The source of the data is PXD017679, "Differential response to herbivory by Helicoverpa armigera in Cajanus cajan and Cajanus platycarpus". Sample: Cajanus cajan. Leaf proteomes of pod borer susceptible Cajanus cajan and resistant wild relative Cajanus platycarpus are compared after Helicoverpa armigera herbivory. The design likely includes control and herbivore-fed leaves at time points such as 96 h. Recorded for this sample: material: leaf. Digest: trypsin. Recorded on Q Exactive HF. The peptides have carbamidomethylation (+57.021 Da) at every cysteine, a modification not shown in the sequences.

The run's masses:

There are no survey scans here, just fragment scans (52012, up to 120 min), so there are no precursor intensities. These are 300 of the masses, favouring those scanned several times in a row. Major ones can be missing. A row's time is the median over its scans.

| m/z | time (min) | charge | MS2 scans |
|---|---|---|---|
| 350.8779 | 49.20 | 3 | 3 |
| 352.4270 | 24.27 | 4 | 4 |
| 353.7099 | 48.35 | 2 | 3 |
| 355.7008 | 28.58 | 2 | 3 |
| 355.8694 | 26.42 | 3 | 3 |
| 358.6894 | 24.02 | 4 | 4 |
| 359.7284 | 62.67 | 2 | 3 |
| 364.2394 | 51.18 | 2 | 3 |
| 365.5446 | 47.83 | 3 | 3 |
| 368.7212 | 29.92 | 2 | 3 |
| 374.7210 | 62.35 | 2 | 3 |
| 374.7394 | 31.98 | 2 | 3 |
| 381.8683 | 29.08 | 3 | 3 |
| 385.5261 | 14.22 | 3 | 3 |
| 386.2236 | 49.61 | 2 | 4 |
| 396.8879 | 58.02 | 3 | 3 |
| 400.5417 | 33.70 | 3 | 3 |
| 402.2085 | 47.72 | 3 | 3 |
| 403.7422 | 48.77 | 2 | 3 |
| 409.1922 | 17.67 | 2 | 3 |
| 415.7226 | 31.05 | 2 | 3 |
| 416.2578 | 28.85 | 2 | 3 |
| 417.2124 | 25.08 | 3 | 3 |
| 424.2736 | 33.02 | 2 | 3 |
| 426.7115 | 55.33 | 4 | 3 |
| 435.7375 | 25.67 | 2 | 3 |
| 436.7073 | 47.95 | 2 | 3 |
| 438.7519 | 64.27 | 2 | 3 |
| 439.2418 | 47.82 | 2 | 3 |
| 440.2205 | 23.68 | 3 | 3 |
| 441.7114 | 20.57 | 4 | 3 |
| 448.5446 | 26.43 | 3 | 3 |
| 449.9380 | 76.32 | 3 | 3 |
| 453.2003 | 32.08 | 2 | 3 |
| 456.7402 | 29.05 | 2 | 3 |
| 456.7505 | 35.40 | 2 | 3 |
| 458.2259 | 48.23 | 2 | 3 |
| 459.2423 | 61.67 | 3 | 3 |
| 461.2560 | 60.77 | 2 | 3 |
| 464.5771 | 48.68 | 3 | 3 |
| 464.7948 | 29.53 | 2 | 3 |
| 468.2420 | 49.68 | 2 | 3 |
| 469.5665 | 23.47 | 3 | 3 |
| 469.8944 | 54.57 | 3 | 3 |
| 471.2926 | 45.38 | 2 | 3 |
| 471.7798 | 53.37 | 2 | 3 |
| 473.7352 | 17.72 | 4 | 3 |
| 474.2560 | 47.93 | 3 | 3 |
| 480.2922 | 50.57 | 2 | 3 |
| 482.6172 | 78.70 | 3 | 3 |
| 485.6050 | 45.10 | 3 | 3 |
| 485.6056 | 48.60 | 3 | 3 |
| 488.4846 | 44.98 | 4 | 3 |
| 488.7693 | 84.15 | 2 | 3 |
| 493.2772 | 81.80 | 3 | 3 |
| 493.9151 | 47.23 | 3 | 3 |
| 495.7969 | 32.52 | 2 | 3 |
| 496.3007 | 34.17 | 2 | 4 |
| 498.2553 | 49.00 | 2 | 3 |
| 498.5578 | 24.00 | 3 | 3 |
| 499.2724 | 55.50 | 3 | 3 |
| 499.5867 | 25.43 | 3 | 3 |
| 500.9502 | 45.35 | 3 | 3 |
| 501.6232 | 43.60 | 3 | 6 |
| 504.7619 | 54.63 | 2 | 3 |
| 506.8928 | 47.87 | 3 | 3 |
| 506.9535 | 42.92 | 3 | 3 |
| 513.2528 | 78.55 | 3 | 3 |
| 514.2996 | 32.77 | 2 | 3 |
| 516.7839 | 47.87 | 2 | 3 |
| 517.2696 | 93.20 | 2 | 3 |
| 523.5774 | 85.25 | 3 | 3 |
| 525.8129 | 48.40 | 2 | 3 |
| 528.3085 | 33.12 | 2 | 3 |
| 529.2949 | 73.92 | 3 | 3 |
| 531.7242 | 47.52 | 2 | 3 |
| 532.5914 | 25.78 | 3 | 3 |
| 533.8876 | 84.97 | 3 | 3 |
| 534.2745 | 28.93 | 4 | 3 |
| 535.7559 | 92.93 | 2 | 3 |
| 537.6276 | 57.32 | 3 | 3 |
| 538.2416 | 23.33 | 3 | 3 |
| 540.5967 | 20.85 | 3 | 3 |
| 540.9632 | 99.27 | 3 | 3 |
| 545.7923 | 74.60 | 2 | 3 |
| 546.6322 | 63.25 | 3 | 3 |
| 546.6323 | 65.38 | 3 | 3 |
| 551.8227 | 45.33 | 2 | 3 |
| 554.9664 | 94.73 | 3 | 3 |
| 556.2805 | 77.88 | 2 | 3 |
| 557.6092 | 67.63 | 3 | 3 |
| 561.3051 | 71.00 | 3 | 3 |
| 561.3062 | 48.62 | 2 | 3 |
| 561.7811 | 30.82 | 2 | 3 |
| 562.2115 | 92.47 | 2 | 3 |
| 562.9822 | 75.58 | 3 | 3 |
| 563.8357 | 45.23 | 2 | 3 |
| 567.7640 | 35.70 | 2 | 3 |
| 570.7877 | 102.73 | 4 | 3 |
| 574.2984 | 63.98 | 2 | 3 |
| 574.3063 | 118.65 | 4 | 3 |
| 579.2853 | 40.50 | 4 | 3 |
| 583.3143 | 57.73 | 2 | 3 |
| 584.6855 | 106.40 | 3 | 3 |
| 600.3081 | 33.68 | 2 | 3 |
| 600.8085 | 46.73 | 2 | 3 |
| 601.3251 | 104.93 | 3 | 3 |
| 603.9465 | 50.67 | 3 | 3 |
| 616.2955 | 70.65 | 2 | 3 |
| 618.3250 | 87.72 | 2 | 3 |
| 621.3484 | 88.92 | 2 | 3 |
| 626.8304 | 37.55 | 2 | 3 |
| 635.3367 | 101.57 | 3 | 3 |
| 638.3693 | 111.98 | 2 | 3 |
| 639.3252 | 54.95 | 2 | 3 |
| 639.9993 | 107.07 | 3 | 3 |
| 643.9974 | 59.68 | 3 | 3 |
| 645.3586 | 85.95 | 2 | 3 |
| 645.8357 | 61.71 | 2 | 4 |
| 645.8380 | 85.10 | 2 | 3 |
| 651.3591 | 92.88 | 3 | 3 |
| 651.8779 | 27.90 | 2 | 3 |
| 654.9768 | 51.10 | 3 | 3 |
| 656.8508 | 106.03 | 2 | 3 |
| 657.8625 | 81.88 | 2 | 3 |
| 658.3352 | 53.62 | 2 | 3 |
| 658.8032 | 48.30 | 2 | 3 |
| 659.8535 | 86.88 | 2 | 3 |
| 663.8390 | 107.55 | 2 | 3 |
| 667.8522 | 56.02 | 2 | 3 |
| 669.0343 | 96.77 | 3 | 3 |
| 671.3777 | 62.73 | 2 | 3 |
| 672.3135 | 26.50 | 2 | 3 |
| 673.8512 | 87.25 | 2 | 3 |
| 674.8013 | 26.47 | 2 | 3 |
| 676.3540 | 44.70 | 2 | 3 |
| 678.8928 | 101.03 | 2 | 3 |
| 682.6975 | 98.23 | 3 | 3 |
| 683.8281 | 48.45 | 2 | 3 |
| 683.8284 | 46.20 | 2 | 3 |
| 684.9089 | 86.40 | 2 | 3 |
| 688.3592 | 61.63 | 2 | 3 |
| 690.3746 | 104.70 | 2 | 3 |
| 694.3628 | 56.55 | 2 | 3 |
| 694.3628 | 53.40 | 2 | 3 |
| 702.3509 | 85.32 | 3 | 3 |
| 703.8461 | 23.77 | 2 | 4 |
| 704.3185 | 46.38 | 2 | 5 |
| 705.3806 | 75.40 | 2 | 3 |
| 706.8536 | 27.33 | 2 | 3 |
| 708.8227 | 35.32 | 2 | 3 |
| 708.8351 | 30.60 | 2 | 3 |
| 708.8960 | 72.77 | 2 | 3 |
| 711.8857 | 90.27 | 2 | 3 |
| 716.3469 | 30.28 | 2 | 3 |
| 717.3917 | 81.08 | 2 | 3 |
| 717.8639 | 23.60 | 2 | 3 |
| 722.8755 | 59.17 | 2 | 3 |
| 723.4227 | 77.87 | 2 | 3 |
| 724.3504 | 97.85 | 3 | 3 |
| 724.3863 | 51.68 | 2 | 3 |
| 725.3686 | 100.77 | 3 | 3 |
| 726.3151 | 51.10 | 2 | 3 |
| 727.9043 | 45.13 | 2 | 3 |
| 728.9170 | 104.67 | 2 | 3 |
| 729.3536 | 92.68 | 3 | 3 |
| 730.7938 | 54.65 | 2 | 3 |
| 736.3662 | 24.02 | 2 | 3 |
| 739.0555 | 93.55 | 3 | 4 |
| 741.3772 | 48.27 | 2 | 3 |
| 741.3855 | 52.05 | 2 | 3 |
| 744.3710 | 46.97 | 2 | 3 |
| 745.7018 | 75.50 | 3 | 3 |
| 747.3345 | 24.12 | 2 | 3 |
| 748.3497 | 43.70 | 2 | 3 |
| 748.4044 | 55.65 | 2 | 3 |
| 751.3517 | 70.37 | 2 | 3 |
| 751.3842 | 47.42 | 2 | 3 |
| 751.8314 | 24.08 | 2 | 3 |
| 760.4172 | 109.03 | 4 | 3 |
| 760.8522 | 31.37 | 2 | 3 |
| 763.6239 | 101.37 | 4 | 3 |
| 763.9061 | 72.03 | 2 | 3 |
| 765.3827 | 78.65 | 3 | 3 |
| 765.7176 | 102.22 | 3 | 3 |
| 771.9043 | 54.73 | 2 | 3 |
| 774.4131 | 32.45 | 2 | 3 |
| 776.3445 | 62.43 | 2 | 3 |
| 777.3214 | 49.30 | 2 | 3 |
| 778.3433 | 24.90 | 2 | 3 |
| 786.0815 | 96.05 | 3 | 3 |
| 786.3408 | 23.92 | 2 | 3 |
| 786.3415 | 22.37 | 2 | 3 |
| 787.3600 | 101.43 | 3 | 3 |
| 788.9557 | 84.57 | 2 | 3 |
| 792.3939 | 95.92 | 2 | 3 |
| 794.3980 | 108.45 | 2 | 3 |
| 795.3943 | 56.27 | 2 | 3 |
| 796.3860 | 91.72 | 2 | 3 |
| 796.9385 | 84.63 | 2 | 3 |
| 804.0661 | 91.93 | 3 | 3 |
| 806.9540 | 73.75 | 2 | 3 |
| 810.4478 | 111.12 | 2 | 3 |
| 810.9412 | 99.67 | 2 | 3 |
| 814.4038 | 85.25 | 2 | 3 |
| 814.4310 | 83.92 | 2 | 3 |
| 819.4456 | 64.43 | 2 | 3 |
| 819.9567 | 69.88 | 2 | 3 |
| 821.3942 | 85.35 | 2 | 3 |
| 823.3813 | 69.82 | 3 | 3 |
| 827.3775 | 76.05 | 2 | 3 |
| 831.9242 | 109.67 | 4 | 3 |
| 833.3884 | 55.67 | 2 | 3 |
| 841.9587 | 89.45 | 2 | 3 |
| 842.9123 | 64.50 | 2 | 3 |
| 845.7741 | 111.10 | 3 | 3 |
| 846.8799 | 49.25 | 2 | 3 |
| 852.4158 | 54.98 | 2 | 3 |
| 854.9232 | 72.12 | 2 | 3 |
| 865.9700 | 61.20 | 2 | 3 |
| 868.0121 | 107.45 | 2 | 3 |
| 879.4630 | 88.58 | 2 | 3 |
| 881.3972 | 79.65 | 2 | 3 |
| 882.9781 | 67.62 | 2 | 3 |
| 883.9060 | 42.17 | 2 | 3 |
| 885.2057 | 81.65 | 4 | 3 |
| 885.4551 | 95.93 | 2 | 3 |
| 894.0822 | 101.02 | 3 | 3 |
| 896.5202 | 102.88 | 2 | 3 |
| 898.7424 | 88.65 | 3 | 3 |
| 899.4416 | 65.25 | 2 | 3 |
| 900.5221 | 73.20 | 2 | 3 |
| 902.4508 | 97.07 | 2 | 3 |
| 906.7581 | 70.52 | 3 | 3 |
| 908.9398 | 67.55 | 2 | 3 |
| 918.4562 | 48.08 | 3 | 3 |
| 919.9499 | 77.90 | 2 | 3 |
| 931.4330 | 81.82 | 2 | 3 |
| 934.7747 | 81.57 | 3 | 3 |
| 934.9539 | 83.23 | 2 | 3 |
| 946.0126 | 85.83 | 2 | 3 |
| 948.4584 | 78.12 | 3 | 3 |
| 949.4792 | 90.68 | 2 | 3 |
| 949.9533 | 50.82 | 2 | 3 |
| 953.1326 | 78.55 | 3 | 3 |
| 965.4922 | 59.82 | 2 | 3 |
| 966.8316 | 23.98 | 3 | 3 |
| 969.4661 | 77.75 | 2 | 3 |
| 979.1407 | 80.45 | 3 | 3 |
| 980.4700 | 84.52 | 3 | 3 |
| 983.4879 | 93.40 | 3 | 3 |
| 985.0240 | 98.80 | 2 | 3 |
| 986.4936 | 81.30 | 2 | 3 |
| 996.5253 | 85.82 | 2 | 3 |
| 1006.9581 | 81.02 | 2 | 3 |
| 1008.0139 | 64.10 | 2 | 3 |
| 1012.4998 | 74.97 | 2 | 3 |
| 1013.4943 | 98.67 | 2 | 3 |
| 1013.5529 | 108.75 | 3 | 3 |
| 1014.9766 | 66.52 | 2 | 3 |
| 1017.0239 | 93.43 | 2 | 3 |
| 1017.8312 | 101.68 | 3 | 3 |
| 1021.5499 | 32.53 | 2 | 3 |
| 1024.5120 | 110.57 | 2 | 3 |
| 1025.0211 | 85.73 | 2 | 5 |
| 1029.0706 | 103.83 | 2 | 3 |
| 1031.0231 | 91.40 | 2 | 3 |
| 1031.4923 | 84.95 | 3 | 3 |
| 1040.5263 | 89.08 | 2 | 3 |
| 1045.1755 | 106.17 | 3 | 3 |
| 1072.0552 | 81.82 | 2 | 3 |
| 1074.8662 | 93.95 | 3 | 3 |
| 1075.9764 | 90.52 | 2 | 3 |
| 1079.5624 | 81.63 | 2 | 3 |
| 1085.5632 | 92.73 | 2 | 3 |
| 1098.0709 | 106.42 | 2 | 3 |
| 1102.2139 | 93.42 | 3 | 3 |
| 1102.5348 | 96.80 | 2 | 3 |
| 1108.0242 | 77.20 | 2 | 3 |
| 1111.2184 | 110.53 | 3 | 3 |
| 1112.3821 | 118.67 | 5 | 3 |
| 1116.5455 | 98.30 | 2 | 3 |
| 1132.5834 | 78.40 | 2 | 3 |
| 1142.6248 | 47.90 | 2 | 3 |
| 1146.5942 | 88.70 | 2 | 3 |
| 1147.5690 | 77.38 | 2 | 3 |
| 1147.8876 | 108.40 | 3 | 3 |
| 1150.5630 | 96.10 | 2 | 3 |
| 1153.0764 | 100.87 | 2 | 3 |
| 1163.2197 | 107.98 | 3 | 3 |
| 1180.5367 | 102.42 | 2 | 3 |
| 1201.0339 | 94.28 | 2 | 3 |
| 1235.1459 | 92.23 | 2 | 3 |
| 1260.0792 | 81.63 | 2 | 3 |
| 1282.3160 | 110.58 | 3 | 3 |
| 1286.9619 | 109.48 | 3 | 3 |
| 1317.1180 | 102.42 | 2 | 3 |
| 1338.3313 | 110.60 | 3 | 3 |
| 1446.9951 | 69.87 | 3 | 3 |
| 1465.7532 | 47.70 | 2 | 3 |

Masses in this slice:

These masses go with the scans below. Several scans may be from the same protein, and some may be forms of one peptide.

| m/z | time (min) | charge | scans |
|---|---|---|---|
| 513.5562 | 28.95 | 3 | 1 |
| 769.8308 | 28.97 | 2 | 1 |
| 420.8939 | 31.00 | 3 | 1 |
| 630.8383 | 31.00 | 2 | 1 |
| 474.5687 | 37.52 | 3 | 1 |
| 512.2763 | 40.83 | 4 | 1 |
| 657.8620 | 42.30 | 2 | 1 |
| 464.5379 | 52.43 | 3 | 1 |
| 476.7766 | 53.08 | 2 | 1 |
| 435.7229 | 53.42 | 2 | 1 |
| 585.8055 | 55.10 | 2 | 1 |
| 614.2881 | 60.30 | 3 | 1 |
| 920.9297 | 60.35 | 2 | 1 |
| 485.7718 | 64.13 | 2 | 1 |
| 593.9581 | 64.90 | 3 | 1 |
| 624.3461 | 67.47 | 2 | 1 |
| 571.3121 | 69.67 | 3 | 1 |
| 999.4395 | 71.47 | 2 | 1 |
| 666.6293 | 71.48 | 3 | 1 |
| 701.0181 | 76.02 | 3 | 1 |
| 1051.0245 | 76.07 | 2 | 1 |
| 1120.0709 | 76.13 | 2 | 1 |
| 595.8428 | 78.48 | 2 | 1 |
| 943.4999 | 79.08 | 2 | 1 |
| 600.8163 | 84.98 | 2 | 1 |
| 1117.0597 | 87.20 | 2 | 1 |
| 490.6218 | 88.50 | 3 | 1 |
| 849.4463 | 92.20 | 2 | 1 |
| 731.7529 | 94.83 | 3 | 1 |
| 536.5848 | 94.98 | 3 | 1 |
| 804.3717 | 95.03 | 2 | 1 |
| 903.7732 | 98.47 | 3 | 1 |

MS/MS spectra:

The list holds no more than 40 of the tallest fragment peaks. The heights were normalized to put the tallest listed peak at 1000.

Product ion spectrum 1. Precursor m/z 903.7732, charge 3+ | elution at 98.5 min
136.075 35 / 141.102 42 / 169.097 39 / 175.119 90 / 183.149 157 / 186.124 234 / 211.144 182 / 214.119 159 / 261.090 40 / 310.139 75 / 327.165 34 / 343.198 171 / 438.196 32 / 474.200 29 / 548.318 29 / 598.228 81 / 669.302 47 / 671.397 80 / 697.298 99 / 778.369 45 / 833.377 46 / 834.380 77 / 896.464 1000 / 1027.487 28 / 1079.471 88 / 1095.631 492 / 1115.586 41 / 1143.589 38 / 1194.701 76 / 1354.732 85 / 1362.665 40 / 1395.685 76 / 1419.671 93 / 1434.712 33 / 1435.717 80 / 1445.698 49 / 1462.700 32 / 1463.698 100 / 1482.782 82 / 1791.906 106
Peptide matches:
- NVMESDELPPDQCVPEVVHFVIR - high, 90%
Peak annotations:
175.119 y1
183.149 LP-28 internal
186.124 a2
211.144 LP internal
214.119 b2
261.090 ME internal
310.139 PPD internal
438.196 PPDQ internal
474.200 b4
548.318 y9^2+
598.228 PPDQC internal
671.397 y5
697.298 PPDQCV internal
896.464 y15^2+
1079.471 b19-18^2+
1095.631 y9
1194.701 y10
1354.732 y11
1482.782 y12
1791.906 y15

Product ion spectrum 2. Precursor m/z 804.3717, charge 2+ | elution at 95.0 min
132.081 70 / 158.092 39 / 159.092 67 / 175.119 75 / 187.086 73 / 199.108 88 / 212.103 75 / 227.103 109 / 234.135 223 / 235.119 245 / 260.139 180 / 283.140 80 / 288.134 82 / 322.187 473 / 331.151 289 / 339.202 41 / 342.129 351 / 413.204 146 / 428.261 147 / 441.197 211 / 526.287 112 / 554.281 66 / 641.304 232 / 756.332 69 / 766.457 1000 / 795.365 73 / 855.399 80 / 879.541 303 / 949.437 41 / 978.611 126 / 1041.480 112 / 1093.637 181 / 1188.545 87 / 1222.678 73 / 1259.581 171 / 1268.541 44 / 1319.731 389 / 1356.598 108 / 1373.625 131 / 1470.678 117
Peptide matches:
- HPNAFWVDFGDFR - very high, 99%
Peak annotations:
158.092 y1-17
159.092 W immonium
175.119 y1
235.119 b2
283.140 PNA internal
322.187 y2
331.151 b3-18
641.304 y5
756.332 y6
795.365 precursor-18^2+
855.399 y7
949.437 b8-18
1041.480 y8
1188.545 y9
1259.581 y10
1268.541 b11-18
1356.598 y11-17
1373.625 y11
1470.678 y12
Likely also present: TWPEDVLPLQPVGR/2 at m/z 803.93, with b2 288.134, y4 428.261, y7 766.457, y8 879.541, y9 978.611, y10 1093.637, y11 1222.678, y12 1319.731

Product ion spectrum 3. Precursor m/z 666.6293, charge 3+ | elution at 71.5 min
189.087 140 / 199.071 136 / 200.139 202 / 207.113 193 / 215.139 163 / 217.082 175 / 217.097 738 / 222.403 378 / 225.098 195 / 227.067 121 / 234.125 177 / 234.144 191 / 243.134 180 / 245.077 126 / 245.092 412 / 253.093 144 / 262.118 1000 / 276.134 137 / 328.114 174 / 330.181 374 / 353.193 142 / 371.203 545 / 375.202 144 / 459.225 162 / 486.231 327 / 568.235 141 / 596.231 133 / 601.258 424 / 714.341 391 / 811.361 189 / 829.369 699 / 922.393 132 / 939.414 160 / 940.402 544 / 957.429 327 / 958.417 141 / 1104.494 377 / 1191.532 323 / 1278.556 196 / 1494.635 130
Peptide matches:
- FNLEDTSSFQDLDDHSK - very high, 99%
Peak annotations:
189.087 TS internal
199.071 DT-18 internal
215.139 LE-28 internal
217.082 DT internal
225.098 HS internal
227.067 ED-18 internal
234.125 a2
234.144 y2
243.134 LE internal
245.077 ED internal
245.092 b2-17
253.093 DH internal
262.118 b2
276.134 FQ internal
353.193 y3-18
371.203 y3
375.202 b3
486.231 y4
601.258 y5
714.341 y6
811.361 y7-18
829.369 y7
939.414 y8-18
940.402 y8-17
957.429 y8
1104.494 y9
1191.532 y10
1278.556 y11
1494.635 y13

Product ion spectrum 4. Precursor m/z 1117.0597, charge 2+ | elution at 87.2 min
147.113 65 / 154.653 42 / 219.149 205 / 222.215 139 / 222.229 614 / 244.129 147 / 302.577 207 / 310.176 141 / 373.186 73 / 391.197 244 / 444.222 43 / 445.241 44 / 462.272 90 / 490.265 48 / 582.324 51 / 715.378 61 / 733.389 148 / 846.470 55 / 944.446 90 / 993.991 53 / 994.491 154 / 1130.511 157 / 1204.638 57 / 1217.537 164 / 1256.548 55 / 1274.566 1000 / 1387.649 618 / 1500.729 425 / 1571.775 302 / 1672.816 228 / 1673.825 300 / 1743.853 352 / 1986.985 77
Peptide matches:
- FVSGVATALLGSGEFSRDEYK - very high, 99%
Peak annotations:
147.113 y1
219.149 a2
244.129 VSG internal
310.176 y2
373.186 b4-18
391.197 b4
462.272 a5
490.265 b5
715.378 b8-18
733.389 b8
846.470 b9
944.446 y7
993.991 y19^2+
1130.511 y9
1217.537 y10
1256.548 y11-18
1274.566 y11
1387.649 y12
1500.729 y13
1571.775 y14
1672.816 y15
1673.825 y15 isotope
1743.853 y16
1986.985 y19

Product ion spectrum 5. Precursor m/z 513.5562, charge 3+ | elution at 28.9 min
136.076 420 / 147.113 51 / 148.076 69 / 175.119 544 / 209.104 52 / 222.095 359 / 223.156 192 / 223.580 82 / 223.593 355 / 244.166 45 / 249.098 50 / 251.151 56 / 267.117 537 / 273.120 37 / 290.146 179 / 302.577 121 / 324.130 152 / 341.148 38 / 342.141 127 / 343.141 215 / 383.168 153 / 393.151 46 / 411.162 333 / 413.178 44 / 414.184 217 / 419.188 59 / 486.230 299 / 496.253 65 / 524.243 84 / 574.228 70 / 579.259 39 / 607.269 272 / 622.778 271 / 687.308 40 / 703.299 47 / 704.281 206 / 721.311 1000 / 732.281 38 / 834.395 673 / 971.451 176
Peptide matches:
- MYSGEHINSTEDR - very high, 99%
Peak annotations:
136.076 Y immonium
175.119 y1
223.156 HI-28 internal
251.151 HI internal
267.117 a2
273.120 y2-17
290.146 y2
324.130 GEH internal
411.162 SGEH internal
419.188 y3
486.230 y8^2+
579.259 y10^2+
607.269 y5
622.778 y11^2+
703.299 y6-18
704.281 y6-17
721.311 y6
834.395 y7
971.451 y8

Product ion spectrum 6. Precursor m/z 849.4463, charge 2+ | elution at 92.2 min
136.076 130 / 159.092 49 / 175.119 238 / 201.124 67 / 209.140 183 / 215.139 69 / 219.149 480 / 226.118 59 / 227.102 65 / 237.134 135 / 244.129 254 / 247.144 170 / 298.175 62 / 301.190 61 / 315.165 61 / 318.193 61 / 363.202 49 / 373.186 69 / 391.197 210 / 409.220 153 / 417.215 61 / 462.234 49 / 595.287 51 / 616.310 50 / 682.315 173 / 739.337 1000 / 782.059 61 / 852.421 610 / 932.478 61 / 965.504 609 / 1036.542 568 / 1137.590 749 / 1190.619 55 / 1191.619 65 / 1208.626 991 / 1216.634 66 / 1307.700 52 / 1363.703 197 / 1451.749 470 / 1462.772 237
Against scan 4, the neutral mass is about 535.23 Da lighter. The peaks in common include that scan's b4. Moved by the same mass: that scan's y7 to 409.220 (y3 here), y9 to 595.287 (y5 here), y10 to 682.315 (y6 here), y11 to 739.337 (y7 here), y12 to 852.421 (y8 here).
Peptide matches:
- FVSGVATALLGSGEFSR - very high, 99%
Peak annotations:
175.119 y1
219.149 a2
226.118 VSG-18 internal
244.129 VSG internal
247.144 b2
315.165 SGVA internal
363.202 a4
373.186 b4-18
391.197 b4
409.220 y3
595.287 y5
682.315 y6
739.337 y7
852.421 y8
965.504 y9
1036.542 y10
1137.590 y11
1190.619 y12-18
1191.619 y12-18 isotope
1208.626 y12
1307.700 y13
1451.749 y15

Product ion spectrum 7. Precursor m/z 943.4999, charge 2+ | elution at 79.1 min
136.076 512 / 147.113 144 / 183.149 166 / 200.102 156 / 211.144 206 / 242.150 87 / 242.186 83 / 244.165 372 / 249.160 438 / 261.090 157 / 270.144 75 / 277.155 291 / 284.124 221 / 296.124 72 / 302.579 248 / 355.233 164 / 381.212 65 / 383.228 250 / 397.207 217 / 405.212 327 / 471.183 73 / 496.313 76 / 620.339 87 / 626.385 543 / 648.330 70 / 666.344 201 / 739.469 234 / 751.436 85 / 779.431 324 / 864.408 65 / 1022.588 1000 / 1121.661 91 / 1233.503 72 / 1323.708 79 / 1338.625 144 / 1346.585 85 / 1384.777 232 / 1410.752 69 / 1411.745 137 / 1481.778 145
Peptide matches:
- YLQASSDVPADLPTALPK - very high, 99%
Peak annotations:
136.076 Y immonium
147.113 y1
183.149 LP-28 internal
200.102 QA internal
211.144 LP internal
242.150 LQ internal
244.165 y2
249.160 a2
270.144 PTA internal
277.155 b2
284.124 PAD internal
383.228 LPTA internal
397.207 PADL internal
405.212 b3
626.385 y6
739.469 y7
864.408 b8
1022.588 y10
1121.661 y11
1323.708 y13
1410.752 y14
1481.778 y15

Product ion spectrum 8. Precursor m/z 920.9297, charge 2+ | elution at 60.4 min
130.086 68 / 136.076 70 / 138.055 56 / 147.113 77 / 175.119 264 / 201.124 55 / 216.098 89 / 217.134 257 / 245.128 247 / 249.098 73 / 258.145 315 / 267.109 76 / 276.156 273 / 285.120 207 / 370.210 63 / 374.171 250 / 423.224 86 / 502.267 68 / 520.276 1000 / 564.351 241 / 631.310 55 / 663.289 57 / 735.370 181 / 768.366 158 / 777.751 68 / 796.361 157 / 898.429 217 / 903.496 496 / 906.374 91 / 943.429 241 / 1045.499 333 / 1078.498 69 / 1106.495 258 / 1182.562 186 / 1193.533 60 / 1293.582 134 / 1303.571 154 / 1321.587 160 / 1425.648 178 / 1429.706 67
Peptide matches:
- GASSIDQHFYSQPFEK - very high, 99%
Peak annotations:
130.086 y1-17
136.076 Y immonium
147.113 y1
201.124 SI internal
216.098 b3
217.134 PF-28 internal
245.128 PF internal
258.145 y2-18
276.156 y2
285.120 b4-18
374.171 PFE internal
423.224 y3
502.267 y4-18
520.276 y4
631.310 y5-17
735.370 y6
768.366 a8
796.361 b8
898.429 y7
943.429 b9
1045.499 y8
1078.498 a10
1106.495 b10
1182.562 y9
1193.533 b11
1293.582 y10-17
1303.571 b12-18
1321.587 b12
1425.648 y11

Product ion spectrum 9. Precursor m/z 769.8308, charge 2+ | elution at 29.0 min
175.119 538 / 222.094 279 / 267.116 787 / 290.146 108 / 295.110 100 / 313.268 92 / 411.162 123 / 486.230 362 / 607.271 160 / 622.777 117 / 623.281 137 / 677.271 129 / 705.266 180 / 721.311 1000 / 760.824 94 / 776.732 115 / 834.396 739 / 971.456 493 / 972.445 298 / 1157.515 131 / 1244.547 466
The same neutral mass as scan 5, in a different charge state and at about the same time. The peaks in common include that scan's y1, y2, y5, y6, y7, y8, y8^2+ and y11^2+.
Peptide matches:
- MYSGEHINSTEDR - very high, 99%
Peak annotations:
175.119 y1
267.116 a2
290.146 y2
295.110 b2
411.162 SGEH internal
486.230 y8^2+
607.271 y5
622.777 y11^2+
623.281 y11^2+ isotope
677.271 a6
705.266 b6
721.311 y6
760.824 precursor-18^2+
834.396 y7
971.456 y8
1157.515 y10
1244.547 y11

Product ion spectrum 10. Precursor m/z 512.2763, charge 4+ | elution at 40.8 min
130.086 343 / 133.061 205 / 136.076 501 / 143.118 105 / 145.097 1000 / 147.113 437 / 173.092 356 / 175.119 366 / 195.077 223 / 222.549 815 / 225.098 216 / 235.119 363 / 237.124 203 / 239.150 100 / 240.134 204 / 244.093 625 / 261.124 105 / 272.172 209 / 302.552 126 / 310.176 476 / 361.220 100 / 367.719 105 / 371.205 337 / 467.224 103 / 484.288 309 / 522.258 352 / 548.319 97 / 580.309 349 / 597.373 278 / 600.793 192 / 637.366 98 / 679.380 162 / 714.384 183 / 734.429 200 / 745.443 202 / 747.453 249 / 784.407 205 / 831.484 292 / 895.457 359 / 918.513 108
Peptide matches:
- TADQLQKENVSPHLISHK via the M+1 peak - high, 90%
Peak annotations:
130.086 y1-17
145.097 a2
147.113 y1
173.092 b2
367.719 y6^2+
371.205 y3
484.288 y4
548.319 PHLIS internal
597.373 y5
734.429 y6
831.484 y7
918.513 y8

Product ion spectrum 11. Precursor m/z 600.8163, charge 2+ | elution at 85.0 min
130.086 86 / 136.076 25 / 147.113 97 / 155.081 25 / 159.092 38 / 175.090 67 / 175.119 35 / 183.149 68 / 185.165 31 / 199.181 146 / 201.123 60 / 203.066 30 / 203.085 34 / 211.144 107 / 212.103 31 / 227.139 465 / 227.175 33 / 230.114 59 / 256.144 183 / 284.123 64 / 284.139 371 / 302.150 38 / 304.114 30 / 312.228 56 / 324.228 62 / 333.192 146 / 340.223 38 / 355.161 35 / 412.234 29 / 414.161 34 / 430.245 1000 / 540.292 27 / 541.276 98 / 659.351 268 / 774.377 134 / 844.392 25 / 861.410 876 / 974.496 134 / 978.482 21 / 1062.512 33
Peptide matches:
- [Acetyl]-ALISDTQPWK - very high, 99%
Peak annotations:
130.086 y1-17
147.113 y1
159.092 W immonium
199.181 LI-28 internal
201.123 IS internal
203.066 SD internal
212.103 TQ-18 internal
227.139 b2
227.175 LI internal
230.114 TQ internal
256.144 PW-28 internal
284.139 PW internal
304.114 SDT internal
312.228 a3
333.192 y2
340.223 b3
412.234 y3-18
430.245 y3
540.292 y4-18
541.276 y4-17
659.351 y5
774.377 y6
861.410 y7
974.496 y8

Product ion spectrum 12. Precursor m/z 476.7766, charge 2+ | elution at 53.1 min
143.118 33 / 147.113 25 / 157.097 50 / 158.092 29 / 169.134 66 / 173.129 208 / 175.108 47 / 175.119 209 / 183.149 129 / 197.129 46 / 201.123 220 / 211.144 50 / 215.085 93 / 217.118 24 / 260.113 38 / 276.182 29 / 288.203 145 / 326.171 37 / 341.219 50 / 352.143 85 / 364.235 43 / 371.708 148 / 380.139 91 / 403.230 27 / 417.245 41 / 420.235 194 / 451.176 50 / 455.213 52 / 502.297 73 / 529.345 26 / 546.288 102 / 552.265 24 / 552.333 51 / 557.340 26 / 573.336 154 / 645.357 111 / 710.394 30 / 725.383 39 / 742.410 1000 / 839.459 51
Peptide matches:
- LPPVEEIR - very high, 99%
Peak annotations:
158.092 y1-17
169.134 PV-28 internal
175.119 y1
183.149 a2
197.129 PV internal
211.144 b2
288.203 y2
326.171 PVE internal
371.708 y6^2+
417.245 y3
420.235 y7^2+
455.213 PVEE internal
546.288 y4
552.265 PPVEE internal
645.357 y5
725.383 y6-17
742.410 y6
839.459 y7

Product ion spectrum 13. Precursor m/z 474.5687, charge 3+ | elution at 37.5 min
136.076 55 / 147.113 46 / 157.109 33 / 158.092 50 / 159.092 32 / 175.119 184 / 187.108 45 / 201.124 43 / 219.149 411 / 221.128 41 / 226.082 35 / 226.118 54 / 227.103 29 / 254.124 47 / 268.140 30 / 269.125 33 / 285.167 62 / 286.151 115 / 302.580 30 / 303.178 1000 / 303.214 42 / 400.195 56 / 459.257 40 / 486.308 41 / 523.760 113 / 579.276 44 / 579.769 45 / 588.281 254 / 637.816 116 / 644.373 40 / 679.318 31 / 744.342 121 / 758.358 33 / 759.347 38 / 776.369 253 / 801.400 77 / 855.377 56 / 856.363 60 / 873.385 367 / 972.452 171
Peptide matches:
- FVENRPFNDQR - very high, 99%
Peak annotations:
157.109 y1-18
158.092 y1-17
175.119 y1
219.149 a2
285.167 y2-18
286.151 y2-17
303.178 y2
400.195 y3-18
523.760 y8^2+
579.276 y9-18^2+
579.769 y9-17^2+
588.281 y9^2+
637.816 y10^2+
679.318 y5
758.358 y6-18
759.347 y6-17
776.369 y6

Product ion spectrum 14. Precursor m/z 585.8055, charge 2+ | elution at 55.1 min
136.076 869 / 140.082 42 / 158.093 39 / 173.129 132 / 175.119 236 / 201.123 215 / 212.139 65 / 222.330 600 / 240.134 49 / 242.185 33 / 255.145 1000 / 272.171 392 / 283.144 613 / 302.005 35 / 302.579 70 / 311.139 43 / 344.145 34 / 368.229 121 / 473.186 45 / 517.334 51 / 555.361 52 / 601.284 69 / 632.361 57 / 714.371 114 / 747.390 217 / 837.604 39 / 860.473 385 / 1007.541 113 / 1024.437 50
Peptide matches:
- YFLDDEKLK - very high, 99%
Peak annotations:
136.076 Y immonium
242.185 y2-18
283.144 a2
311.139 b2
344.145 LDD internal
473.186 LDDE internal
517.334 y4
632.361 y5
747.390 y6
860.473 y7
1007.541 y8

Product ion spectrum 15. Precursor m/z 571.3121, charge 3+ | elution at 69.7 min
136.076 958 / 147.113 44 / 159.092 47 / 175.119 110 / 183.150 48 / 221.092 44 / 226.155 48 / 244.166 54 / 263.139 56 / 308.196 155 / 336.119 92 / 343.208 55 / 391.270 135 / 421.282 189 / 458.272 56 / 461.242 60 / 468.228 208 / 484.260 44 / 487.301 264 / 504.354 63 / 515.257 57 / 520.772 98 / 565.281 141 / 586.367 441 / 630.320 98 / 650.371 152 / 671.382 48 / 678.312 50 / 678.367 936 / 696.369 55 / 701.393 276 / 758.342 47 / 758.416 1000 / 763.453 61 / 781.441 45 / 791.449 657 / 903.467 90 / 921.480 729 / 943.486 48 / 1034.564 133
Peptide matches: none found

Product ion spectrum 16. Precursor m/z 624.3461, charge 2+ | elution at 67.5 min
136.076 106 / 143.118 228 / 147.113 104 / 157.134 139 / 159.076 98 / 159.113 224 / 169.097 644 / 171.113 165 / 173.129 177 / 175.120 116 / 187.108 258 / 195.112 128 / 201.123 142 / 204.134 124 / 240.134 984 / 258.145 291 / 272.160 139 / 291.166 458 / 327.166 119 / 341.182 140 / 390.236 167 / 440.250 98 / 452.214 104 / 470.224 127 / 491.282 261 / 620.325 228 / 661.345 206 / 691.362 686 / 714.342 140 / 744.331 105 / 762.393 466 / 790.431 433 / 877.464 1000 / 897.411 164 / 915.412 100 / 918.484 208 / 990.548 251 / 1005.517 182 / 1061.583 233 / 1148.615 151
Peptide matches:
- VSALSVTEAVSGK - very high, 99%
Peak annotations:
143.118 AV-28 internal
147.113 y1
159.076 SA internal
159.113 a2
169.097 b2-18
171.113 AV internal
173.129 LS-28 internal
187.108 b2
201.123 LS internal
204.134 y2
240.134 b3-18
258.145 b3
272.160 SAL internal
291.166 y3
390.236 y4
440.250 b5-18
691.362 y7
790.431 y8
877.464 y9
990.548 y10
1061.583 y11
1148.615 y12

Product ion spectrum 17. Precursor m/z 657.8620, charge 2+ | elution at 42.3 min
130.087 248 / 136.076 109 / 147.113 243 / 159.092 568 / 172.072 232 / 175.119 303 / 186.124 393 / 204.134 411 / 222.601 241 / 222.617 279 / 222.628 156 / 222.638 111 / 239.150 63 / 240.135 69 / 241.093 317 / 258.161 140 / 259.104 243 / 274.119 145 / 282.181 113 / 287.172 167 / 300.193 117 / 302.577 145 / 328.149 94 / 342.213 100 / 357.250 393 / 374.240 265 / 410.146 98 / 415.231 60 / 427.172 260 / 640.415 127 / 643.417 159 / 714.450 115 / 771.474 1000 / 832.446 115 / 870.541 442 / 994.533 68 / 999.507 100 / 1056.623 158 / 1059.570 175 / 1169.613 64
Peptide matches:
- NGSWVGATGKPLK - very high, 99%
Peak annotations:
130.087 y1-17
147.113 y1
159.092 W immonium
172.072 b2
186.124 GK internal
241.093 b3-18
259.104 b3
274.119 SW internal
287.172 TGK internal
357.250 y3
427.172 b4-18
643.417 y6
714.450 y7
771.474 y8
870.541 y9
1056.623 y10

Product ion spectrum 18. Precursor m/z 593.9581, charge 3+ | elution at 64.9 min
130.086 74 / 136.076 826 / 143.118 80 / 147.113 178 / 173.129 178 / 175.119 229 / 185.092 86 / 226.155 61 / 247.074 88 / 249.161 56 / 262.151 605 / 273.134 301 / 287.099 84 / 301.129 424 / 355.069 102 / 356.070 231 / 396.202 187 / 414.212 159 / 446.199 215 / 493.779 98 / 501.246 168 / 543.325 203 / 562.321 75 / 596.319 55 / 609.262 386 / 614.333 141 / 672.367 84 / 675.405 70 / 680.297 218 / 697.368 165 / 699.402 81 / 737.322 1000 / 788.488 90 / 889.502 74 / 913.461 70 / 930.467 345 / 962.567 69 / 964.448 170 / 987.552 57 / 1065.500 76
Peptide matches: unidentified

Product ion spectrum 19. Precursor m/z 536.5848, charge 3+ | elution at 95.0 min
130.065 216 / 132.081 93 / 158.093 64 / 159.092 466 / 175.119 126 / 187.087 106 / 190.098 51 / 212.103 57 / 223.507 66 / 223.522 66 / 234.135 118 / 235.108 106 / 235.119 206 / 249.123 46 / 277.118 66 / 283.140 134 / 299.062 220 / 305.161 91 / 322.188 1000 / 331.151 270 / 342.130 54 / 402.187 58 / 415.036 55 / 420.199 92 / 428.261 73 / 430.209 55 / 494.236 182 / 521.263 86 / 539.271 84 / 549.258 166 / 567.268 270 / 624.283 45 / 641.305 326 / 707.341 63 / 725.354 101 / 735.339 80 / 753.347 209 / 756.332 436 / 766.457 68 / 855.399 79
Same neutral mass as scan 2, at another charge and at about the same time. Shared peaks include that scan's b2, y1, y2, y5, y6 and y7.
Peptide matches:
- HPNAFWVDFGDFR - very high, 99%
Peak annotations:
158.093 y1-17
159.092 W immonium
175.119 y1
212.103 PN internal
235.119 b2
283.140 PNA internal
305.161 y2-17
322.188 y2
331.151 b3-18
402.187 b4-18
420.199 b4
430.209 PNAF internal
494.236 y4
539.271 a5
549.258 b5-18
567.268 b5
624.283 y5-17
641.305 y5
725.354 a6
735.339 b6-18
753.347 b6
756.332 y6
855.399 y7

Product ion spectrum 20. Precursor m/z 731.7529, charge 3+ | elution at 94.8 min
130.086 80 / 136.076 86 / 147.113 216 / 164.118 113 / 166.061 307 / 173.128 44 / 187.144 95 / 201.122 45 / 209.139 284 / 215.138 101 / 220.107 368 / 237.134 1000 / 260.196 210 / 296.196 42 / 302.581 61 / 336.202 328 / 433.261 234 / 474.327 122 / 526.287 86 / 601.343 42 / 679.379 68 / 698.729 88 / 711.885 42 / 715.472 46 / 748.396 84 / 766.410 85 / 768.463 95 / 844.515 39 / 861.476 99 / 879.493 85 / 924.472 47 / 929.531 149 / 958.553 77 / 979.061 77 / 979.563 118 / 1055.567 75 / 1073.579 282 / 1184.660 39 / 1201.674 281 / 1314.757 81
Peptide matches:
- VHVTLESLIKDNELQTIIK - very high, 99%
Peak annotations:
130.086 y1-17
147.113 y1
173.128 VT-28 internal
187.144 y3^2+
201.122 VT internal
209.139 a2
215.138 TL internal
237.134 b2
260.196 y2
336.202 b3
474.327 y4
601.343 y10^2+
679.379 b6
698.729 y18^3+
715.472 y6
748.396 b7-18
766.410 b7
844.515 y7
861.476 b8-18
879.493 b8
929.531 y16^2+
958.553 y8
979.061 y17^2+
979.563 y17^2+ isotope
1055.567 y9-18
1073.579 y9
1184.660 y10-17
1201.674 y10
1314.757 y11

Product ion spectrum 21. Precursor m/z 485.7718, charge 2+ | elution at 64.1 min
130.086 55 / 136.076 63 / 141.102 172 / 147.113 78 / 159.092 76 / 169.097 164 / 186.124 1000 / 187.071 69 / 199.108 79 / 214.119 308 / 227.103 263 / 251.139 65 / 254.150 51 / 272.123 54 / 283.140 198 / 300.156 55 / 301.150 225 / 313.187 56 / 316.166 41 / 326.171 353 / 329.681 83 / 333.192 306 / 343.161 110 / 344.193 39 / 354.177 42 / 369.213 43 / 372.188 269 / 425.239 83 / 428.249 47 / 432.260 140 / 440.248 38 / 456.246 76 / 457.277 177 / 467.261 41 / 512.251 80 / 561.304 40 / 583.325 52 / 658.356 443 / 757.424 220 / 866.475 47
Peptide matches:
- NVVPEVWK - very high, 99%
Peak annotations:
130.086 y1-17
147.113 y1
159.092 W immonium
186.124 a2
199.108 PE-28 internal
214.119 b2
227.103 PE internal
313.187 b3
316.166 y2-17
326.171 VPE internal
329.681 y5^2+
333.192 y2
425.239 VVPE internal
432.260 y3
512.251 PEVW internal
561.304 y4
658.356 y5
757.424 y6

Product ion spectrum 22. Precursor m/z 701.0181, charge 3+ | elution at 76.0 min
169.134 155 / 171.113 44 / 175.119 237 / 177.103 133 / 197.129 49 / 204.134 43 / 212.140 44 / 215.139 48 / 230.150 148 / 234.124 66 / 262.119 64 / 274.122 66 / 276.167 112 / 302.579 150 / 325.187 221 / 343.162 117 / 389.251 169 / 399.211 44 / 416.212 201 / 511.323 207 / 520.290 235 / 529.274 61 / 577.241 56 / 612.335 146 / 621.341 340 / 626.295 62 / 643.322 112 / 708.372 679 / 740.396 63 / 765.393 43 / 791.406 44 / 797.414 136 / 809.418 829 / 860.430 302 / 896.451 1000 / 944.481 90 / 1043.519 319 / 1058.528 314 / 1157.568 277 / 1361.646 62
Peptide matches:
- TKGEPVQGFNFSTSTMLTR - very high, 99%
Peak annotations:
169.134 PV-28 internal
175.119 y1
197.129 PV internal
212.140 b2-18
215.139 LT internal
230.150 b2
234.124 FN-28 internal
262.119 FN internal
276.167 y2
325.187 PVQ internal
389.251 y3
399.211 b8^2+
416.212 b4
520.290 y4
529.274 PVQGF internal
612.335 b6
621.341 y5
643.322 PVQGFN internal
708.372 y6
740.396 b7
791.406 y7-18
797.414 b8
809.418 y7
896.451 y8
944.481 b9
1043.519 y9
1058.528 b10
1157.568 y10
1361.646 y12

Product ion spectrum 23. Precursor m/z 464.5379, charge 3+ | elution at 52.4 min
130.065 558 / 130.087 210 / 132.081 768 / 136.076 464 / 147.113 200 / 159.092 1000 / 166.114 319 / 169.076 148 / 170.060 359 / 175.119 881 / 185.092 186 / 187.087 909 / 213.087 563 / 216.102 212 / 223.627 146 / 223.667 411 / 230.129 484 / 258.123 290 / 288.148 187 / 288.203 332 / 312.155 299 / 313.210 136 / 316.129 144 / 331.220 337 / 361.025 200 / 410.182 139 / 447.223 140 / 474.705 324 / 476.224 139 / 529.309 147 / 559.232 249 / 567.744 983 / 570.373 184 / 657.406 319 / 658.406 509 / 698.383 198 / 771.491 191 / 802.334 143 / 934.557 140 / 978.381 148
Peptide matches:
- AWWEEDEDRR - very high, 99%
Peak annotations:
159.092 W immonium
166.114 y2^2+
175.119 y1
223.627 y3^2+
230.129 a2
258.123 b2
288.148 y4^2+
313.210 y2-18
316.129 WE internal
331.220 y2
410.182 y6^2+
474.705 y7^2+
559.232 y8-17^2+
567.744 y8^2+
802.334 y6-17

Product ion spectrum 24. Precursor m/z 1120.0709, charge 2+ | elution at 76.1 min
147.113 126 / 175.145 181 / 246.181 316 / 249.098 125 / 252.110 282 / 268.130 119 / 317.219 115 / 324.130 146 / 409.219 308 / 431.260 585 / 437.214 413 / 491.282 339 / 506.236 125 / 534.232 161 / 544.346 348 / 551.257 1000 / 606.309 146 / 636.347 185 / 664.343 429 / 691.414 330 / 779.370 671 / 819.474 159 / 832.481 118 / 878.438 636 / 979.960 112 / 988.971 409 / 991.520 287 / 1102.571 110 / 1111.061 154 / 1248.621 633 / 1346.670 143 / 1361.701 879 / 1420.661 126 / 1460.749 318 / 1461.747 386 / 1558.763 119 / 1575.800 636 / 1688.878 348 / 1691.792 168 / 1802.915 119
Peptide matches: no reliable match

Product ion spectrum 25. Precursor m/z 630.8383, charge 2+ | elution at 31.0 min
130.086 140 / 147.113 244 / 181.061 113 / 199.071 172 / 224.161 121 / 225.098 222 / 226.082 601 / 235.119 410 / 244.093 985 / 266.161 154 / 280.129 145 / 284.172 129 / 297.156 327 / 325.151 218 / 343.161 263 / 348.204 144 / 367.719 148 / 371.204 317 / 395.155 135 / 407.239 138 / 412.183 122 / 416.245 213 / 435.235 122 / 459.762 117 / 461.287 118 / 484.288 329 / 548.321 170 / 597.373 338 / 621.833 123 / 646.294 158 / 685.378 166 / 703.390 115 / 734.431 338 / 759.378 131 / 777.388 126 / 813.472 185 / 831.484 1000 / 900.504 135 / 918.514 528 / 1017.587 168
Peptide matches:
- ENVSPHLISHK - very high, 99%
Peak annotations:
130.086 y1-17
147.113 y1
225.098 SH internal
226.082 b2-18
235.119 PH internal
244.093 b2
266.161 y2-18
284.172 y2
325.151 b3-18
343.161 b3
348.204 PHL internal
367.719 y6^2+
371.204 y3
407.239 y7-18^2+
412.183 b4-18
416.245 y7^2+
435.235 SPHL internal
459.762 y8^2+
461.287 PHLI internal
484.288 y4
548.321 PHLIS internal
597.373 y5
621.833 precursor-18^2+
646.294 b6-18
685.378 PHLISH internal
734.431 y6
759.378 b7-18
777.388 b7
813.472 y7-18
831.484 y7
900.504 y8-18
918.514 y8
1017.587 y9

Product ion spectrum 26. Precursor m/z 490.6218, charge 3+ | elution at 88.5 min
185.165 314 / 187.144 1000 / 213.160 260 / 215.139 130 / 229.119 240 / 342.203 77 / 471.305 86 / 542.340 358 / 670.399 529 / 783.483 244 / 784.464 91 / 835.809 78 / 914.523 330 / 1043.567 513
Peptide matches:
- TLIVEMLQAARPK - very high, 99%
Peak annotations:
185.165 IV-28 internal
187.144 a2
213.160 IV internal
215.139 b2
229.119 VE internal
342.203 IVE internal
471.305 y4
542.340 y5
670.399 y6
783.483 y7
914.523 y8
1043.567 y9

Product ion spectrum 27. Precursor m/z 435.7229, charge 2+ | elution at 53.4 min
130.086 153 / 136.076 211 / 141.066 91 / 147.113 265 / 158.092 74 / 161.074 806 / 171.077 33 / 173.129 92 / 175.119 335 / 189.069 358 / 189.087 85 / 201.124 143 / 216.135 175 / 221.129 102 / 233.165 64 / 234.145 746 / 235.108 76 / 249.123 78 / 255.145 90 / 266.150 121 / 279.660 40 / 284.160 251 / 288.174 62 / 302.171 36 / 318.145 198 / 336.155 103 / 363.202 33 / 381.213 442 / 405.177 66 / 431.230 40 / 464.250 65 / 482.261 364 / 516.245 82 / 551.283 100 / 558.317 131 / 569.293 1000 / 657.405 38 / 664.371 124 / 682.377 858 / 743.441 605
Peptide matches:
- GMLSTFSK - very high, 99%
Peak annotations:
130.086 y1-17
147.113 y1
161.074 a2
171.077 ST-18 internal
173.129 LS-28 internal
189.069 b2
189.087 ST internal
201.124 LS internal
216.135 y2-18
221.129 TF-28 internal
234.145 y2
235.108 FS internal
249.123 TF internal
284.160 LST-18 internal
302.171 LST internal
318.145 STF-18 internal
336.155 STF internal
363.202 y3-18
381.213 y3
464.250 y4-18
482.261 y4
551.283 y5-18
569.293 y5
664.371 y6-18
682.377 y6

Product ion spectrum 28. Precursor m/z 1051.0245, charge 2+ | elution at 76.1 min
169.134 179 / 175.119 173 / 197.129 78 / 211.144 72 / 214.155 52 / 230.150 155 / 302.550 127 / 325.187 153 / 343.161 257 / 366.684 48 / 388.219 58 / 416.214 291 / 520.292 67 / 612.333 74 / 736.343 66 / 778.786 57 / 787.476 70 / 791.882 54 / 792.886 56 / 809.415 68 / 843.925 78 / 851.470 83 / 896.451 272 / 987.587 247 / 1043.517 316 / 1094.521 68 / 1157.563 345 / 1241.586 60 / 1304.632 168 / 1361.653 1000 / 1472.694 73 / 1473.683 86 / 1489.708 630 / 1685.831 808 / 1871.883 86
The same neutral mass as scan 22, at another charge and at about the same time. The peaks in common include scan 22's b6, y1, y4, y7, y8, y9, y10 and y12.
Peptide matches:
- TKGEPVQGFNFSTSTMLTR - very high, 99%
Peak annotations:
169.134 PV-28 internal
175.119 y1
197.129 PV internal
230.150 b2
325.187 PVQ internal
388.219 a4
416.214 b4
520.292 y4
612.333 b6
809.415 y7
896.451 y8
1043.517 y9
1157.563 y10
1304.632 y11
1361.653 y12
1472.694 y13-17
1489.708 y13
1685.831 y15
1871.883 y17

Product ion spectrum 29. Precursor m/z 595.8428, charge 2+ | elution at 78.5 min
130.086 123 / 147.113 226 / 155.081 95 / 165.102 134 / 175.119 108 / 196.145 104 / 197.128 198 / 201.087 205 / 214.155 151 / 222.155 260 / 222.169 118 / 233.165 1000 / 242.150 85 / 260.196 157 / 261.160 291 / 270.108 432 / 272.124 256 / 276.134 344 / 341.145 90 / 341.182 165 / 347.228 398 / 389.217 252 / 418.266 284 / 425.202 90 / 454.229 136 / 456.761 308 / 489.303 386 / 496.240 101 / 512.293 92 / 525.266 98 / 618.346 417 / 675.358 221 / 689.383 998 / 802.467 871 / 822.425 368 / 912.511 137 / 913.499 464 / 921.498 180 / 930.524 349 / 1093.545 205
Peptide matches:
- LFQLAEAASLK - very high, 99%
Peak annotations:
130.086 y1-17
147.113 y1
201.087 AE internal
214.155 QL-28 internal
233.165 a2
242.150 QL internal
260.196 y2
261.160 b2
272.124 AEA internal
276.134 FQ internal
347.228 y3
389.217 b3
418.266 y4
456.761 y9-18^2+
489.303 y5
618.346 y6
689.383 y7
802.467 y8
912.511 y9-18
913.499 y9-17
930.524 y9

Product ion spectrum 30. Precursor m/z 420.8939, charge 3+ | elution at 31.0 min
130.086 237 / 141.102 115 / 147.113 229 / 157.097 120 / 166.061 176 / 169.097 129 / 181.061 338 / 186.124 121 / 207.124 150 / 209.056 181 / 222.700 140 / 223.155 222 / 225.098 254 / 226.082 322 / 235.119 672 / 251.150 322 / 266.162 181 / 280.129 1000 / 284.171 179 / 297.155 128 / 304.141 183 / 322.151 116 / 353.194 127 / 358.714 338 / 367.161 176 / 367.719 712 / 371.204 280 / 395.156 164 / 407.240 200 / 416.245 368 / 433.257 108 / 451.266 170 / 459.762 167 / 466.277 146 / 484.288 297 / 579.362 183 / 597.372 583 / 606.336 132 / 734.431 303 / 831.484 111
Same neutral mass as scan 25, in a different charge state and at about the same time. Shared peaks include scan 25's y3, y4, y5, y6, y6^2+, y7, y7^2+ and y8^2+.
Peptide matches:
- ENVSPHLISHK - very high, 99%
Peak annotations:
130.086 y1-17
147.113 y1
207.124 PH-28 internal
223.155 HL-28 internal
225.098 SH internal
226.082 b2-18
235.119 PH internal
251.150 HL internal
266.162 y2-18
284.171 y2
304.141 SPH-18 internal
322.151 SPH internal
353.194 y3-18
358.714 y6-18^2+
367.719 y6^2+
371.204 y3
407.240 y7-18^2+
416.245 y7^2+
451.266 HLIS internal
459.762 y8^2+
466.277 y4-18
484.288 y4
579.362 y5-18
597.372 y5
734.431 y6
831.484 y7

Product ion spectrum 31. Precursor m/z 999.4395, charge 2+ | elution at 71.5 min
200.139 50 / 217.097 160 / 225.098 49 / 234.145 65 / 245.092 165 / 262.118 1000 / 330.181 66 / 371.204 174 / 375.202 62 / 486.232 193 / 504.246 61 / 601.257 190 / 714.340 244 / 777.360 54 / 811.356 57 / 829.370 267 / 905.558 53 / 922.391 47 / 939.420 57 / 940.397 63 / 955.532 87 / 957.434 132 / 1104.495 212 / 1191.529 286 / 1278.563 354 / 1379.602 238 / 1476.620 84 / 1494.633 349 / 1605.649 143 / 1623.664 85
The same neutral mass as scan 3, in a different charge state and at about the same time. Shared peaks include that scan's y5, y6, y7, y8, y9, y10, y11 and y13.
Peptide matches:
- FNLEDTSSFQDLDDHSK - very high, 99%
Peak annotations:
225.098 HS internal
234.145 y2
245.092 b2-17
262.118 b2
371.204 y3
375.202 b3
486.232 y4
504.246 b4
601.257 y5
714.340 y6
811.356 y7-18
829.370 y7
939.420 y8-18
940.397 y8-17
957.434 y8
1104.495 y9
1191.529 y10
1278.563 y11
1379.602 y12
1476.620 y13-18
1494.633 y13
1623.664 y14

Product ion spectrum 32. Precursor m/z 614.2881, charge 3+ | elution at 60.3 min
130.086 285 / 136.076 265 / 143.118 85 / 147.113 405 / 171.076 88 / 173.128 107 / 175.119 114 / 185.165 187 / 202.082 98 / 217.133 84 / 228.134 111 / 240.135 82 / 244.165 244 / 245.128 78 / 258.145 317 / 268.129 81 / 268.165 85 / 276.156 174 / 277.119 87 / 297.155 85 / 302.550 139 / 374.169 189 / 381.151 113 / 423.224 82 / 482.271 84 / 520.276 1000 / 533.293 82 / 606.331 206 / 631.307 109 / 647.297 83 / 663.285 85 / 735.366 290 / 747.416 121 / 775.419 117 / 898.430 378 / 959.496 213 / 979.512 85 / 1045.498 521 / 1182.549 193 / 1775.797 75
Same neutral mass as scan 8, in a different charge state and at about the same time. Shared peaks include scan 8's y1, y2, y3, y4, y6, y7, y8 and y9.
Peptide matches:
- GASSIDQHFYSQPFEK - very high, 99%
Peak annotations:
130.086 y1-17
136.076 Y immonium
147.113 y1
217.133 PF-28 internal
245.128 PF internal
258.145 y2-18
276.156 y2
277.119 FE internal
374.169 PFE internal
381.151 DQH internal
423.224 y3
520.276 y4
631.307 y5-17
647.297 y10-17^2+
735.366 y6
898.430 y7
1045.498 y8
1182.549 y9

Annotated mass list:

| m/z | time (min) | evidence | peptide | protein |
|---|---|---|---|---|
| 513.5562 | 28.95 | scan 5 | MYSGEHINSTEDR | Glucose-6-phosphate isomerase (A0A151TC03) |
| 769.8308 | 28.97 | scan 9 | MYSGEHINSTEDR | Glucose-6-phosphate isomerase (A0A151TC03) |
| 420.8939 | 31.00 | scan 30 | ENVSPHLISHK | Glucose-6-phosphate isomerase (A0A151TC03) |
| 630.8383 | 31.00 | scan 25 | ENVSPHLISHK | Glucose-6-phosphate isomerase (A0A151TC03) |
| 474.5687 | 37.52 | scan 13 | FVENRPFNDQR | UDP-glucose 4,6-dehydratase (A0A151TPK9) |
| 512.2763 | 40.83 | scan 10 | TADQLQKENVSPHLISHK via the M+1 peak | Glucose-6-phosphate isomerase (A0A151TC03) |
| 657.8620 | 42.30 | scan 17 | NGSWVGATGKPLK | Glucose-6-phosphate isomerase (A0A151TC03) |
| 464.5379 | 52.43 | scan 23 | AWWEEDEDRR | 4-alpha-glucanotransferase (A0A151TAL8) |
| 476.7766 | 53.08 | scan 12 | LPPVEEIR | Uncharacterized protein (A0A151TQX7) |
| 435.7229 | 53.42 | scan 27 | GMLSTFSK | Uncharacterized protein (A0A151TQX7) |
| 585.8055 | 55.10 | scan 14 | YFLDDEKLK | UDP-glucose 4,6-dehydratase (A0A151TPK9) (or a close relative) |
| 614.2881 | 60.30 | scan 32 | GASSIDQHFYSQPFEK | Glucose-6-phosphate isomerase (A0A151TC03) |
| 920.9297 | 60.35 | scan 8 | GASSIDQHFYSQPFEK | Glucose-6-phosphate isomerase (A0A151TC03) |
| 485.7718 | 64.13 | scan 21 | NVVPEVWK | Glucose-6-phosphate isomerase (A0A151TC03) |
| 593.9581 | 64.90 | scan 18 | unknown | - |
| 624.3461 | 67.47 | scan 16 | VSALSVTEAVSGK | 4-alpha-glucanotransferase (A0A151TAL8) |
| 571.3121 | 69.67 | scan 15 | unknown | - |
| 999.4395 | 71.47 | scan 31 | FNLEDTSSFQDLDDHSK | 4-alpha-glucanotransferase (A0A151TAL8) |
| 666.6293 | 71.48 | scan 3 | FNLEDTSSFQDLDDHSK | 4-alpha-glucanotransferase (A0A151TAL8) |
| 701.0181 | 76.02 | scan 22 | TKGEPVQGFNFSTSTMLTR | Glucose-6-phosphate isomerase (A0A151TC03) |
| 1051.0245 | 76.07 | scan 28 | TKGEPVQGFNFSTSTMLTR | Glucose-6-phosphate isomerase (A0A151TC03) |
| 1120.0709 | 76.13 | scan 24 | unknown | - |
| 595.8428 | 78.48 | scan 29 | LFQLAEAASLK | Glucose-6-phosphate isomerase (A0A151TC03) |
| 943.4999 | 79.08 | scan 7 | YLQASSDVPADLPTALPK | Glucose-6-phosphate isomerase (A0A151TC03) |
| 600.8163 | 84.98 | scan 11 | [Acetyl]-ALISDTQPWK | Glucose-6-phosphate isomerase (A0A151TC03) |
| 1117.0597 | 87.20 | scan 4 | FVSGVATALLGSGEFSRDEYK | Uncharacterized protein (A0A151TQX7) |
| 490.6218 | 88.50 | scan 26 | TLIVEMLQAARPK | Uncharacterized protein (A0A151TQX7) |
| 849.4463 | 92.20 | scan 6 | FVSGVATALLGSGEFSR | Uncharacterized protein (A0A151TQX7) |
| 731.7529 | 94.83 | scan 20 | VHVTLESLIKDNELQTIIK | 4-alpha-glucanotransferase (A0A151TAL8) |
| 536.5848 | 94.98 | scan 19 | HPNAFWVDFGDFR | Uncharacterized protein (A0A151TQX7) |
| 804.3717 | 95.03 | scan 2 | HPNAFWVDFGDFR | Uncharacterized protein (A0A151TQX7) |
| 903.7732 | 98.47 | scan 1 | NVMESDELPPDQCVPEVVHFVIR | 4-alpha-glucanotransferase (A0A151TAL8) |

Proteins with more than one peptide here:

- Scans 1, 3, 16, 20, 23 and 31: 5 peptides of 4-alpha-glucanotransferase (KK1_018699, A0A151TAL8). These scans cover residues 702-718, 817-826, 832-854, 902-920 and 942-954 of its 968 residues.
- Scans 2, 4, 6, 12, 19, 26 and 27: 6 peptides of Uncharacterized protein (KK1_008621, A0A151TQX7). These scans cover residues 87-94, 103-110, 192-204, 215-235 and 315-327 of its 329 residues.
- Scans 5, 7, 8, 9, 10, 11, 17, 21, 22, 25, 28, 29, 30 and 32: 10 peptides of Glucose-6-phosphate isomerase (KK1_019183, A0A151TC03). These scans cover residues 2-11, 62-72, 78-90, 111-118, 132-144, 298-313, 425-442 and 510-546 of its 547 residues.
- Scans 13 and 14: 2 peptides of UDP-glucose 4,6-dehydratase (KK1_022642, A0A151TPK9). These scans cover residues 279-298 of its 667 residues. 1 of the peptides could also come from a close relative.